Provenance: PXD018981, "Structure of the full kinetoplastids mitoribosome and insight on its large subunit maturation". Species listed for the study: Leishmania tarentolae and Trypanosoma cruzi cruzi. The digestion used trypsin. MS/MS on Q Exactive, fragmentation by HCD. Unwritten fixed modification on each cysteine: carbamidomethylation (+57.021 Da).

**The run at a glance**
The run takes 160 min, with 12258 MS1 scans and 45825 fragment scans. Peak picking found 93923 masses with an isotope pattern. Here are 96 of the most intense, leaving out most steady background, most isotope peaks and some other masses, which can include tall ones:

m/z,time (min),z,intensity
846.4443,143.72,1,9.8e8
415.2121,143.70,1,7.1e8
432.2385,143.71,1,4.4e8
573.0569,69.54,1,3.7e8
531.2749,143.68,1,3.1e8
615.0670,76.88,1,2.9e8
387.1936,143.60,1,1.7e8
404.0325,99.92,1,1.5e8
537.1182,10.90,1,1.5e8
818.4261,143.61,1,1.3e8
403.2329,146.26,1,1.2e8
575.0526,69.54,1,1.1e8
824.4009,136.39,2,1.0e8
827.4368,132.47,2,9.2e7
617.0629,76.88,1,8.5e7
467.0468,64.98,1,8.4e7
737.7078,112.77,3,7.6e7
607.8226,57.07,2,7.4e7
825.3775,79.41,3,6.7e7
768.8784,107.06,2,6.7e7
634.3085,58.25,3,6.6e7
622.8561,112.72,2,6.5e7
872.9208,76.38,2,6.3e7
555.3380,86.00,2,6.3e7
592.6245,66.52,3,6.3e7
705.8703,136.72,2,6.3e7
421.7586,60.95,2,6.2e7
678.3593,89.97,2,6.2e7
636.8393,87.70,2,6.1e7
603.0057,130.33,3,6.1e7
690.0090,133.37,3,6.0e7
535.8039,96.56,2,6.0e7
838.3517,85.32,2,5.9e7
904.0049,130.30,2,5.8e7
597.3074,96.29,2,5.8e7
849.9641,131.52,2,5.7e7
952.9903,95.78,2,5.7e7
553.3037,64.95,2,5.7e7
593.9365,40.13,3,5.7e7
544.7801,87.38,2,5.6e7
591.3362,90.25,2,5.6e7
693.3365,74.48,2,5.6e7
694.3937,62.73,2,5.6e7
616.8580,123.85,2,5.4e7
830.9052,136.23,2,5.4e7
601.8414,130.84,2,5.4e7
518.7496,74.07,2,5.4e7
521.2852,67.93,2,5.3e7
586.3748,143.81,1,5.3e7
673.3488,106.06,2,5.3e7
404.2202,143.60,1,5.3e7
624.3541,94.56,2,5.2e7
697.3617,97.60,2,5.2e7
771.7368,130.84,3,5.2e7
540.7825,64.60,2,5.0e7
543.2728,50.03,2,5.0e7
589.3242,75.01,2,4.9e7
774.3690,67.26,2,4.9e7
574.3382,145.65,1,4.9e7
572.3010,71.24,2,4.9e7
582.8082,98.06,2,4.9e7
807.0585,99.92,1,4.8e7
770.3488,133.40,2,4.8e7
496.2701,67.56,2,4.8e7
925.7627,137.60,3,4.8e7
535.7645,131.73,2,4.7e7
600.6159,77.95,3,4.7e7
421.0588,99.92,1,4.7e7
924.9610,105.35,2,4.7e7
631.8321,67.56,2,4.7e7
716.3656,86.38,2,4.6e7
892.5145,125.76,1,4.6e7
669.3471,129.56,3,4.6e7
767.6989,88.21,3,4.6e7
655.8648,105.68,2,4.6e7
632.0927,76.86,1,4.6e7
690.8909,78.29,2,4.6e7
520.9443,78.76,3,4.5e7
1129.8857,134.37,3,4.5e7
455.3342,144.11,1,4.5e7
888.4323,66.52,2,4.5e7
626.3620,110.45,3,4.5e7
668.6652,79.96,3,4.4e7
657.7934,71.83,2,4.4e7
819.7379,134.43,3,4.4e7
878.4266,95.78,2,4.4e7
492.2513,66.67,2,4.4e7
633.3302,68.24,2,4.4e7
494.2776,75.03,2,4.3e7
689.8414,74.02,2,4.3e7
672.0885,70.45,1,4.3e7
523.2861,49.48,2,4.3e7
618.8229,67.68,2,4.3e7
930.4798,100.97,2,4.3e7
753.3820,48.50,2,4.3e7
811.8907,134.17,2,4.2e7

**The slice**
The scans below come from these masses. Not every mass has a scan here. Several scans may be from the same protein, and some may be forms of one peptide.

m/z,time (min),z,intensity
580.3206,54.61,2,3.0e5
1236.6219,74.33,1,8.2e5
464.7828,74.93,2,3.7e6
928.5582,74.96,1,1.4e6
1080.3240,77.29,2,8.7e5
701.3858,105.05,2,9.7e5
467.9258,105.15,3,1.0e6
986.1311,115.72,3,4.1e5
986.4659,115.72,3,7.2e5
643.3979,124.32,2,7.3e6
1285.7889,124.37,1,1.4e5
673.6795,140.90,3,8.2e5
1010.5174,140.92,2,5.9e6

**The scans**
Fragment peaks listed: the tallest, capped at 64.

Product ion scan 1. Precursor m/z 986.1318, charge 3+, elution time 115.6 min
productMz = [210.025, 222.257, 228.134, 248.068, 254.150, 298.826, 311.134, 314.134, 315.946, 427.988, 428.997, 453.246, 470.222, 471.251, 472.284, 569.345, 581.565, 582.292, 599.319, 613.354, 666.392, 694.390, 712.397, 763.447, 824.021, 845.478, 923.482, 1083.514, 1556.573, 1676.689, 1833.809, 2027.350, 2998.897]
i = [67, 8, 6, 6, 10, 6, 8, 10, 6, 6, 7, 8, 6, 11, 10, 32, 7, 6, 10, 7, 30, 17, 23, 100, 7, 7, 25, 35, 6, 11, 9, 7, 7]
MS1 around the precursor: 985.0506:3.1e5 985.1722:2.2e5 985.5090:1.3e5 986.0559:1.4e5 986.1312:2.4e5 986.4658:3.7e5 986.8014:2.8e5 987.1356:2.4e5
Call: ATVQAQLPTDVGVSCSCVCCPPPPLSR
Confidence in the match: probable, 90%
Protein: Uncharacterized protein (LtaPh_3652000, A0A640L1E4)
Peaks accounted for: 228.134 is y4-NH3++, 248.068 is internal SC, 254.150 is b3-H2O+, 314.134 is internal PTD, 453.246 is b5-H2O+, 470.222 is internal PTDVG, 471.251 is b5+, 472.284 is y4+, 569.345 is y5+, 582.292 is b6-NH3+, 599.319 is b6+, 666.392 is y6+, 694.390 is b7-H2O+, 712.397 is b7+, 763.447 is y7+, 923.482 is y8+, 1083.514 is y9+, 1676.689 is y14+

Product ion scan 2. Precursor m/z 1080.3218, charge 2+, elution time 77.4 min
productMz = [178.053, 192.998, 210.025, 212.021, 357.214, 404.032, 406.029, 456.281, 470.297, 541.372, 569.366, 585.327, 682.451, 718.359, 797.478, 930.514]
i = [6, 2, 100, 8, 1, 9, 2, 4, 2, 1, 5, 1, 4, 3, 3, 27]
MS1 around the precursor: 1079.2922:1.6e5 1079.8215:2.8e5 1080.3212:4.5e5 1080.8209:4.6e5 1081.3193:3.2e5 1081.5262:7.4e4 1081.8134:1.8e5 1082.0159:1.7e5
Call: none found

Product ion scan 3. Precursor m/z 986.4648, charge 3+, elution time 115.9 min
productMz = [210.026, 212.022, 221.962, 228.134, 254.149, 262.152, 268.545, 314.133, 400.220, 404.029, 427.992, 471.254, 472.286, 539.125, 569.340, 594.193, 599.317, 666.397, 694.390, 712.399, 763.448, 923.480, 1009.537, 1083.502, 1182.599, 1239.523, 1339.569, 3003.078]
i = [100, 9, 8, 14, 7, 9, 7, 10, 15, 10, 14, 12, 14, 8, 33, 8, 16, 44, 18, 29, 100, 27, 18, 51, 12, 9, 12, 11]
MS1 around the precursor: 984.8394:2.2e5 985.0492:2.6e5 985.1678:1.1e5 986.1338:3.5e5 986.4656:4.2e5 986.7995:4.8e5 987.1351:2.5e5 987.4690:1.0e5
Call: ATVQAQLPTDVGVSCSCVCCPPPPLSR as its M+1 isotope
Confidence in the match: probable, 90%
Protein: Uncharacterized protein (LtaPh_3652000, A0A640L1E4)
Peaks accounted for: 228.134 is y4-NH3++, 254.149 is b3-H2O+, 262.152 is y2+, 314.133 is internal PTD, 400.220 is b4+, 471.254 is b5+, 472.286 is y4+, 569.340 is y5+, 599.317 is b6+, 666.397 is y6+, 694.390 is b7-H2O+, 712.399 is b7+, 763.448 is y7+, 923.480 is y8+, 1083.502 is y9+, 1182.599 is y10+

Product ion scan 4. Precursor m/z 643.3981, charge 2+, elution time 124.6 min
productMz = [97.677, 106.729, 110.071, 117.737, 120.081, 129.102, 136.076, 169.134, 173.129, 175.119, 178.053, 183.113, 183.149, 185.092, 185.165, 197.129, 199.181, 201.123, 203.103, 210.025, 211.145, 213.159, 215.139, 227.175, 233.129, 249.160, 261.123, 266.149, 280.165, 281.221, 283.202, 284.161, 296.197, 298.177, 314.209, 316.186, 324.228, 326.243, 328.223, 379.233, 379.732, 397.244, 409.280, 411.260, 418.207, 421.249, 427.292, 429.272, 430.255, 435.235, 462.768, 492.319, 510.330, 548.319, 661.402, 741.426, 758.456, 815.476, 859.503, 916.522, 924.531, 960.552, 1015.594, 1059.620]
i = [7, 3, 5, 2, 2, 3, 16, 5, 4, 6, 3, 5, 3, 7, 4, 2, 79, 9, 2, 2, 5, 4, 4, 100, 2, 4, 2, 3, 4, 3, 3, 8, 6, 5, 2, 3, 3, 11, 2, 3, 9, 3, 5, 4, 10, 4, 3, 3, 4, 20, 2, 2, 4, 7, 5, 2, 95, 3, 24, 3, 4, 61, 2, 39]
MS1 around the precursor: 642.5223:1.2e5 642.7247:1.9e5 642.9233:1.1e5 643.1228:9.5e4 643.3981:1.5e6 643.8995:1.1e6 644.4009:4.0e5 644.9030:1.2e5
Call: LLVTTPLLPYR
Confidence in the match: confident, 99%
Protein: Uncharacterized protein (LtaPh_3652000, A0A640L1E4)
Peaks accounted for: 136.076 is immonium Y, 173.129 is internal VT-CO, 175.119 is y1+, 183.113 is internal VT-H2O, 183.149 is internal PL-CO, 185.092 is internal TT-H2O, 185.165 is internal LV-CO, 199.181 is a2+, 201.123 is internal VT, 203.103 is internal TT, 211.145 is internal PL, 213.159 is internal LV, 227.175 is b2+, 233.129 is internal PY-CO, 261.123 is internal PY, 296.197 is internal LVT-H2O, 314.209 is internal LVT, 324.228 is internal PLL, 326.243 is b3+, 379.732 is y6++, 409.280 is b4-H2O+, 418.207 is y3-NH3+, 421.249 is y7-H2O++, 427.292 is b4+, 430.255 is y7++, 435.235 is y3+, 510.330 is b5-H2O+, 548.319 is y4+, 661.402 is y5+, 741.426 is y6-NH3+, 758.456 is y6+, 859.503 is y7+, 960.552 is y8+, 1059.620 is y9+

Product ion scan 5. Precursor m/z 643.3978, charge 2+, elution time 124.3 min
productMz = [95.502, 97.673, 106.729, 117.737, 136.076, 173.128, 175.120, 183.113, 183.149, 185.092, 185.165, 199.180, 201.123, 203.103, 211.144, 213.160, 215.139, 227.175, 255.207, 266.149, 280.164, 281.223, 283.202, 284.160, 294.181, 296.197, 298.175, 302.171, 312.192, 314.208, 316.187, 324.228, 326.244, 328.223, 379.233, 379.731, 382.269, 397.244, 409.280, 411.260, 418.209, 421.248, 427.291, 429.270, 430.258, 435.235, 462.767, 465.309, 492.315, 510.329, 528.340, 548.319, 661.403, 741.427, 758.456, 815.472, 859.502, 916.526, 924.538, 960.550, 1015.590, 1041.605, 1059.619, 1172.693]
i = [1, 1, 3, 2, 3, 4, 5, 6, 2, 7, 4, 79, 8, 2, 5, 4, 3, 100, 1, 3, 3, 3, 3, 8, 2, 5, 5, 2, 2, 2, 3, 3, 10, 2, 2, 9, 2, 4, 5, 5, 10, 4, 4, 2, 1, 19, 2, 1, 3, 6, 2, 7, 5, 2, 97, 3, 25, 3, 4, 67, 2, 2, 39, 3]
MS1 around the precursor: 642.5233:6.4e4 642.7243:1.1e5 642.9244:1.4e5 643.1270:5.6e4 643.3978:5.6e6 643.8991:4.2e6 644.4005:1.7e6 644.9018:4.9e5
Same precursor as scan 4 and at about the same time. Recurring here: that scan's y4+, y5+, y6+, y6++, y7+, y7++, y8+ and y9+.
Call: LLVTTPLLPYR
Confidence in the match: confident, 99%
Protein: Uncharacterized protein (LtaPh_3652000, A0A640L1E4)
Peaks accounted for: 136.076 is immonium Y, 173.128 is internal VT-CO, 175.120 is y1+, 183.113 is internal VT-H2O, 183.149 is internal PL-CO, 185.092 is internal TT-H2O, 185.165 is internal LV-CO, 199.180 is a2+, 201.123 is internal VT, 203.103 is internal TT, 211.144 is internal PL, 213.160 is internal LV, 227.175 is b2+, 284.160 is internal VTT-H2O, 294.181 is internal TPL-H2O, 296.197 is internal LVT-H2O, 302.171 is internal VTT, 312.192 is internal TPL, 314.208 is internal LVT, 324.228 is internal PLL, 326.244 is b3+, 379.731 is y6++, 409.280 is b4-H2O+, 418.209 is y3-NH3+, 421.248 is y7-H2O++, 427.291 is b4+, 430.258 is y7++, 435.235 is y3+, 510.329 is b5-H2O+, 528.340 is b5+, 548.319 is y4+, 661.403 is y5+, 741.427 is y6-NH3+, 758.456 is y6+, 859.502 is y7+, 960.550 is y8+, 1041.605 is y9-H2O+, 1059.619 is y9+, 1172.693 is y10+

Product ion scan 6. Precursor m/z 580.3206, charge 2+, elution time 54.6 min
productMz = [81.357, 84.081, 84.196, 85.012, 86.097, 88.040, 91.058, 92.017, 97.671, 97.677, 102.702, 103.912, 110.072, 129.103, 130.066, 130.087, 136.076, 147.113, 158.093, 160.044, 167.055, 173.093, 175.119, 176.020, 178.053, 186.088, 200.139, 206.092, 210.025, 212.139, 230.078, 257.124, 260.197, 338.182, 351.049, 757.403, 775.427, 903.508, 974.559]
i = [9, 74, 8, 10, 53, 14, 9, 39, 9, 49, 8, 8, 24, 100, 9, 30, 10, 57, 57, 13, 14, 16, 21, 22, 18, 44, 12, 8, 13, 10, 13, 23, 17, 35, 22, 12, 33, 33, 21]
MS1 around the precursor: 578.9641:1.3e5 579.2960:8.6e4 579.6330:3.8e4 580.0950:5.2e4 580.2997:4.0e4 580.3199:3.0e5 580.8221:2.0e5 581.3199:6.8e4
Call: NAAKDVEATLK
Confidence in the match: confident, 99%
Protein: Uncharacterized protein (LtaPh_3652000, A0A640L1E4)
Peaks accounted for: 84.081 is immonium K-NH3, 86.097 is immonium L/I, 88.040 is immonium D, 129.103 is y1-H2O+, 130.087 is y1-NH3+, 147.113 is y1+, 158.093 is a2+, 186.088 is b2+, 257.124 is b3+, 260.197 is y2+, 757.403 is y7-H2O+, 775.427 is y7+, 903.508 is y8+, 974.559 is y9+

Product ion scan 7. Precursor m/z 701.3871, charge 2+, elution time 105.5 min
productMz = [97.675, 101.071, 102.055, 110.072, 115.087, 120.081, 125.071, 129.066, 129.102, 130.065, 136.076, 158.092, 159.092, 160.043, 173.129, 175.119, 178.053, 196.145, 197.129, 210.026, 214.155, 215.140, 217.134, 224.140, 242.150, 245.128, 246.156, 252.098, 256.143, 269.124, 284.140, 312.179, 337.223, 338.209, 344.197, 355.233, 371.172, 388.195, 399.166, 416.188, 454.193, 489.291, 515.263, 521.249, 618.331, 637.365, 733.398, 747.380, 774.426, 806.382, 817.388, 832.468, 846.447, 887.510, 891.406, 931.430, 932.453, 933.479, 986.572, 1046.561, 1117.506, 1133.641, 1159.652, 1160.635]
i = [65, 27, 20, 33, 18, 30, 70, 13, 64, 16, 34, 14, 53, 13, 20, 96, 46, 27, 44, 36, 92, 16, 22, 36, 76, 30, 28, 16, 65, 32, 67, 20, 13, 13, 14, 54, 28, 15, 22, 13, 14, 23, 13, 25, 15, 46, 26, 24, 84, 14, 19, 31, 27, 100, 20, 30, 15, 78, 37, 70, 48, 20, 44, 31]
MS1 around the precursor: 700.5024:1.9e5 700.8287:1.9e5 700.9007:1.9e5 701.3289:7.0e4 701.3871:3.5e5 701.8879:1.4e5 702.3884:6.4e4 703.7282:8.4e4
Call: NGPFVLHYSLVR
Confidence in the match: confident, 99%
Protein: Uncharacterized protein (LtaPh_3652000, A0A640L1E4)
Peaks accounted for: 110.072 is immonium H, 120.081 is immonium F, 136.076 is immonium Y, 158.092 is y1-NH3+, 175.119 is y1+, 252.098 is b3-NH3+, 269.124 is b3+, 344.197 is internal PFV, 388.195 is a4+, 399.166 is b4-NH3+, 416.188 is b4+, 515.263 is b5+, 637.365 is y5+, 774.426 is y6+, 887.510 is y7+, 986.572 is y8+, 1133.641 is y9+
Further peaks fit a co-eluting peptide: QLLLSVEEWRK/2 at m/z 700.90, with 242.150 is b2+, 355.233 is b3+, 489.291 is y3+, 618.331 is y4+, 747.380 is y5+, 846.447 is y6+, 933.479 is y7+, 1046.561 is y8+, 1159.652 is y9+

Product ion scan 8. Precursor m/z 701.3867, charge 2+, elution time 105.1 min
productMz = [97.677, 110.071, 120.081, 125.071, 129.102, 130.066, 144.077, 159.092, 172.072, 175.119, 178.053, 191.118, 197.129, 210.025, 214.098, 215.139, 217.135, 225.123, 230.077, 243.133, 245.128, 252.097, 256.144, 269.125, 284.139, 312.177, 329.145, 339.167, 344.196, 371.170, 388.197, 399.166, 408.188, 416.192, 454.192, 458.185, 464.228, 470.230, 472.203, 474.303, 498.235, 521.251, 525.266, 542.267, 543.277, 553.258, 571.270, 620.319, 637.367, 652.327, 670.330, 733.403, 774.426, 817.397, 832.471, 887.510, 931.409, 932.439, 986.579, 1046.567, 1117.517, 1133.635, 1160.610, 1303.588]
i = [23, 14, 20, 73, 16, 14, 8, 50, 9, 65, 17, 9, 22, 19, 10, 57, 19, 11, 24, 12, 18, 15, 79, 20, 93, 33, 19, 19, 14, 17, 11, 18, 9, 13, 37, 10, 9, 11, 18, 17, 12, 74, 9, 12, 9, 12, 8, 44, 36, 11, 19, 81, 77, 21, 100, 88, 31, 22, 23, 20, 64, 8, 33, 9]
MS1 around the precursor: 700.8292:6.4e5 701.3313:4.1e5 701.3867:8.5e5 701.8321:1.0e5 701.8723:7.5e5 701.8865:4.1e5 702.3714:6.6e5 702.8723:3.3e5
The same precursor as scan 7 and at about the same time. Shared peaks include that scan's b3+, b4+, y1+, y5+, y6+, y7+ and y8+.
Call: NGPFVLHYSLVR
Confidence in the match: confident, 99%
Protein: Uncharacterized protein (LtaPh_3652000, A0A640L1E4)
Peaks accounted for: 110.071 is immonium H, 120.081 is immonium F, 144.077 is a2+, 172.072 is b2+, 175.119 is y1+, 252.097 is b3-NH3+, 269.125 is b3+, 344.196 is internal PFV, 388.197 is a4+, 399.166 is b4-NH3+, 416.192 is b4+, 474.303 is y4+, 498.235 is b5-NH3+, 637.367 is y5+, 774.426 is y6+, 887.510 is y7+, 986.579 is y8+
Further peaks fit a co-eluting peptide: EINDVVLVGGMTR/2 at m/z 701.87, with 243.133 is b2+, 464.228 is y4+, 472.203 is b4+, 521.251 is y5+, 571.270 is b5+, 620.319 is y6+, 733.403 is y7+, 832.471 is y8+, 1046.567 is y10+, 1160.610 is y11+

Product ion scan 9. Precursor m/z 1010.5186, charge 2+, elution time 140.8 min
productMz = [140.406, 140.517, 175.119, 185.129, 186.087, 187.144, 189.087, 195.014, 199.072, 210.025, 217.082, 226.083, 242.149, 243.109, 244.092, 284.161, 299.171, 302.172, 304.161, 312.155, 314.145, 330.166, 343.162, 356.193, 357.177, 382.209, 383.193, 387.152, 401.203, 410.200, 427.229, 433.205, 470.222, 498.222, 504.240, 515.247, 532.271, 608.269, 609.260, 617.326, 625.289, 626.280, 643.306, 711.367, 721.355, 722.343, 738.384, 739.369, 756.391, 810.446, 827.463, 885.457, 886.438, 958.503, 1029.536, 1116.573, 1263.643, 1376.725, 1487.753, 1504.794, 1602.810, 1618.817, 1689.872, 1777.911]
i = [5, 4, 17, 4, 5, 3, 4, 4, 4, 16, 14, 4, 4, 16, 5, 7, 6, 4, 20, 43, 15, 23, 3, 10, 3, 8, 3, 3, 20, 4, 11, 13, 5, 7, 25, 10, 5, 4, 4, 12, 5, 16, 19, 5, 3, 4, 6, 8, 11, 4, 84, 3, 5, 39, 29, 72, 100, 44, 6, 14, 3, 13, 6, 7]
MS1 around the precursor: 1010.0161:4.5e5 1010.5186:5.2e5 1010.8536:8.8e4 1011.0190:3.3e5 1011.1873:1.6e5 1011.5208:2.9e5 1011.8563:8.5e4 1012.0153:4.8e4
Call: DTIANQLFSAMPLLAEER as its M+1 isotope
Confidence in the match: confident, 99%
Protein: Uncharacterized protein (LtaPh_3652000, A0A640L1E4)
Peaks accounted for: 175.119 is y1+, 185.129 is internal IA, 186.087 is internal AN, 189.087 is a2+, 199.072 is b2-H2O+, 217.082 is b2+, 242.149 is internal QL, 243.109 is internal NQ, 299.171 is internal IAN, 302.172 is a3+, 304.161 is y2+, 312.155 is b3-H2O+, 314.145 is internal ANQ, 330.166 is b3+, 356.193 is internal NQL, 383.193 is b4-H2O+, 401.203 is b4+, 427.229 is internal IANQ, 433.205 is y3+, 498.222 is b5-NH3+, 504.240 is y4+, 515.247 is b5+, 617.326 is y5+, 625.289 is b6-H2O+, 626.280 is b6-NH3+, 643.306 is b6+, 738.384 is b7-H2O+, 739.369 is b7-NH3+, 756.391 is b7+, 810.446 is y7-NH3+, 827.463 is y7+, 885.457 is b8-H2O+, 886.438 is b8-NH3+, 958.503 is y8+, 1029.536 is y9+, 1116.573 is y10+, 1263.643 is y11+, 1376.725 is y12+, 1487.753 is y13-NH3+, 1504.794 is y13+, 1618.817 is y14+, 1689.872 is y15+

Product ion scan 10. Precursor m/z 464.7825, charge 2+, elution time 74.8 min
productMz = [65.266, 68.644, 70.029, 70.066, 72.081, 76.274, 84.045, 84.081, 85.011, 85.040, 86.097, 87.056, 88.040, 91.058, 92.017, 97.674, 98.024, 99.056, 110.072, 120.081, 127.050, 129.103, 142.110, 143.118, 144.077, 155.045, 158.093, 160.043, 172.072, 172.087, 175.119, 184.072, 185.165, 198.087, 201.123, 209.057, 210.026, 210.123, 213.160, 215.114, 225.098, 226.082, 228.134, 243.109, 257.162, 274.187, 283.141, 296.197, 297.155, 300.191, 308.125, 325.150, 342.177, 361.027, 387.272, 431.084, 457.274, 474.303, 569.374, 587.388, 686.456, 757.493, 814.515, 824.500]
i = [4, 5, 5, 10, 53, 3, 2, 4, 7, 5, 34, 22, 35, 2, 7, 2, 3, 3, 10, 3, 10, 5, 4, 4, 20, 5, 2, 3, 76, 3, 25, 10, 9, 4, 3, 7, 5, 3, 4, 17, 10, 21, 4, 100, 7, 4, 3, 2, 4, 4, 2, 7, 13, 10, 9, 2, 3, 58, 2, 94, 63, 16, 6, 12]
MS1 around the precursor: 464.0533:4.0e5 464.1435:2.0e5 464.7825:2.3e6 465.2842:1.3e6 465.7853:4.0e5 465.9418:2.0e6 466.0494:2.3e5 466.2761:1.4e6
Call: NGAVISLVR
Confidence in the match: confident, 99%
Protein: Uncharacterized protein (LtaPh_3652000, A0A640L1E4)
Peaks accounted for: 72.081 is immonium V, 86.097 is immonium L/I, 87.056 is a1+, 144.077 is a2+, 155.045 is b2-NH3+, 158.093 is y1-NH3+, 172.072 is b2+, 175.119 is y1+, 185.165 is internal VI-CO, 201.123 is internal IS, 213.160 is internal VI, 215.114 is a3+, 225.098 is b3-H2O+, 226.082 is b3-NH3+, 228.134 is internal GAV, 243.109 is b3+, 257.162 is y2-NH3+, 274.187 is y2+, 300.191 is internal VIS, 325.150 is b4-NH3+, 342.177 is b4+, 387.272 is y3+, 457.274 is y4-NH3+, 474.303 is y4+, 569.374 is y5-H2O+, 587.388 is y5+, 686.456 is y6+, 757.493 is y7+, 814.515 is y8+

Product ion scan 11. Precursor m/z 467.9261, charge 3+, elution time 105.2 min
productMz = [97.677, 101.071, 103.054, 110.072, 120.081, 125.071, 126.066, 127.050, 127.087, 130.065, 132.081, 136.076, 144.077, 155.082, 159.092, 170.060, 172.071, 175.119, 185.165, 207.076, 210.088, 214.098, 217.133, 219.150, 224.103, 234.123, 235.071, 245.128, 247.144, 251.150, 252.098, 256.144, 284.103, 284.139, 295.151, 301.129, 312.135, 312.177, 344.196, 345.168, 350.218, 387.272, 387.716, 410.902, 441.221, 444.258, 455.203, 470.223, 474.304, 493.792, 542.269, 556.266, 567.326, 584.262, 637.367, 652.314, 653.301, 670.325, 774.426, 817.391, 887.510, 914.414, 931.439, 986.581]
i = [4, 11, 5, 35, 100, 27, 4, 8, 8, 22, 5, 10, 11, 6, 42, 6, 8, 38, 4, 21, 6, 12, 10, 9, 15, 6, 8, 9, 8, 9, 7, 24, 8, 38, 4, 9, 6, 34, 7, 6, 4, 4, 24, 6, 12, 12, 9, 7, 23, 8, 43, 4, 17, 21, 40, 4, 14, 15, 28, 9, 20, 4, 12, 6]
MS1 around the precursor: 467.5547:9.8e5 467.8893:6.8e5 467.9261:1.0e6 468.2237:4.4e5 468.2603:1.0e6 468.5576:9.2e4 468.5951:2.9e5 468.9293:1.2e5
Same neutral mass as scan 8, at another charge and at about the same time. Recurring here: scan 8's b2+, y1+, y4+, y5+, y6+, y7+ and y8+.
Call: NGPFVLHYSLVR
Confidence in the match: confident, 99%
Protein: Uncharacterized protein (LtaPh_3652000, A0A640L1E4)
Peaks accounted for: 110.072 is immonium H, 120.081 is immonium F, 127.087 is internal GP-CO, 136.076 is immonium Y, 144.077 is a2+, 155.082 is internal GP, 172.071 is b2+, 175.119 is y1+, 217.133 is internal PF-CO, 219.150 is internal FV-CO, 245.128 is internal PF, 247.144 is internal FV, 251.150 is internal LH, 252.098 is b3-NH3+, 301.129 is internal HY, 344.196 is internal PFV, 350.218 is internal VLH, 387.272 is y3+, 387.716 is y6++, 410.902 is y10+++, 444.258 is y7++, 474.304 is y4+, 493.792 is y8++, 567.326 is y9++, 637.367 is y5+, 774.426 is y6+, 887.510 is y7+, 986.581 is y8+

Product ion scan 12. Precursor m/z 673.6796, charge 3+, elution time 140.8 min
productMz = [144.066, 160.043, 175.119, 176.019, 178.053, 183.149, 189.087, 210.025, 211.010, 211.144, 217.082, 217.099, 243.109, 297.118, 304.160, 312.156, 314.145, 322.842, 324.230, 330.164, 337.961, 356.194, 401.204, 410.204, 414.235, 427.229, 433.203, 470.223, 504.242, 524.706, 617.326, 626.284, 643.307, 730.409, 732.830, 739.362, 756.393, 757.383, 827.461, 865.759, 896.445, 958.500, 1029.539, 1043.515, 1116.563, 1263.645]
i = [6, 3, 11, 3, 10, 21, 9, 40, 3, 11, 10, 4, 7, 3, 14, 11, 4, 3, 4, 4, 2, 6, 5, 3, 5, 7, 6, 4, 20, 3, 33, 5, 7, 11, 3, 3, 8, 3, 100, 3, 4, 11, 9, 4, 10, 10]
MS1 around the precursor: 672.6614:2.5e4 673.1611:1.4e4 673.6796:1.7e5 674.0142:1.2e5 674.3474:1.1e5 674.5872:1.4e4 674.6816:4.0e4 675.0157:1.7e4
Call: DTIANQLFSAMPLLAEER
Confidence in the match: confident, 99%
Protein: Uncharacterized protein (LtaPh_3652000, A0A640L1E4)
Peaks accounted for: 175.119 is y1+, 183.149 is internal PL-CO, 189.087 is a2+, 211.144 is internal PL, 217.082 is b2+, 243.109 is internal NQ, 304.160 is y2+, 312.156 is b3-H2O+, 314.145 is internal ANQ, 324.230 is internal PLL, 330.164 is b3+, 356.194 is internal NQL, 401.204 is b4+, 414.235 is y7++, 427.229 is internal IANQ, 433.203 is y3+, 504.242 is y4+, 617.326 is y5+, 626.284 is b6-NH3+, 643.307 is b6+, 730.409 is y6+, 739.362 is b7-NH3+, 756.393 is b7+, 827.461 is y7+, 958.500 is y8+, 1029.539 is y9+, 1043.515 is b10-H2O+, 1116.563 is y10+, 1263.645 is y11+

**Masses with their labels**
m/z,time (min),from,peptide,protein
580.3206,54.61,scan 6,NAAKDVEATLK,Uncharacterized protein (A0A640L1E4)
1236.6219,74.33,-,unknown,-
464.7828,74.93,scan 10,NGAVISLVR,Uncharacterized protein (A0A640L1E4)
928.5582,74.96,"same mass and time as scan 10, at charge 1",NGAVISLVR,Uncharacterized protein (A0A640L1E4)
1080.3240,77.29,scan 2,unknown,-
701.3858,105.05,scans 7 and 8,NGPFVLHYSLVR,Uncharacterized protein (A0A640L1E4)
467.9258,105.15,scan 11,NGPFVLHYSLVR,Uncharacterized protein (A0A640L1E4)
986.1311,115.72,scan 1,ATVQAQLPTDVGVSCSCVCCPPPPLSR,Uncharacterized protein (A0A640L1E4)
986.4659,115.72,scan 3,ATVQAQLPTDVGVSCSCVCCPPPPLSR as its M+1 isotope,Uncharacterized protein (A0A640L1E4)
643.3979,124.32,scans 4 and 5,LLVTTPLLPYR,Uncharacterized protein (A0A640L1E4)
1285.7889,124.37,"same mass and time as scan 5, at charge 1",LLVTTPLLPYR,Uncharacterized protein (A0A640L1E4)
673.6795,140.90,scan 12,DTIANQLFSAMPLLAEER,Uncharacterized protein (A0A640L1E4)
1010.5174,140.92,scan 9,DTIANQLFSAMPLLAEER as its M+1 isotope,Uncharacterized protein (A0A640L1E4)

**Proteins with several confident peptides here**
- Scans 1, 3, 4, 5, 6, 7, 8, 9, 10, 11 and 12: 6 peptides of Uncharacterized protein (LtaPh_3652000, A0A640L1E4). These scans cover residues 260-326 and 334-354 of its 392 residues.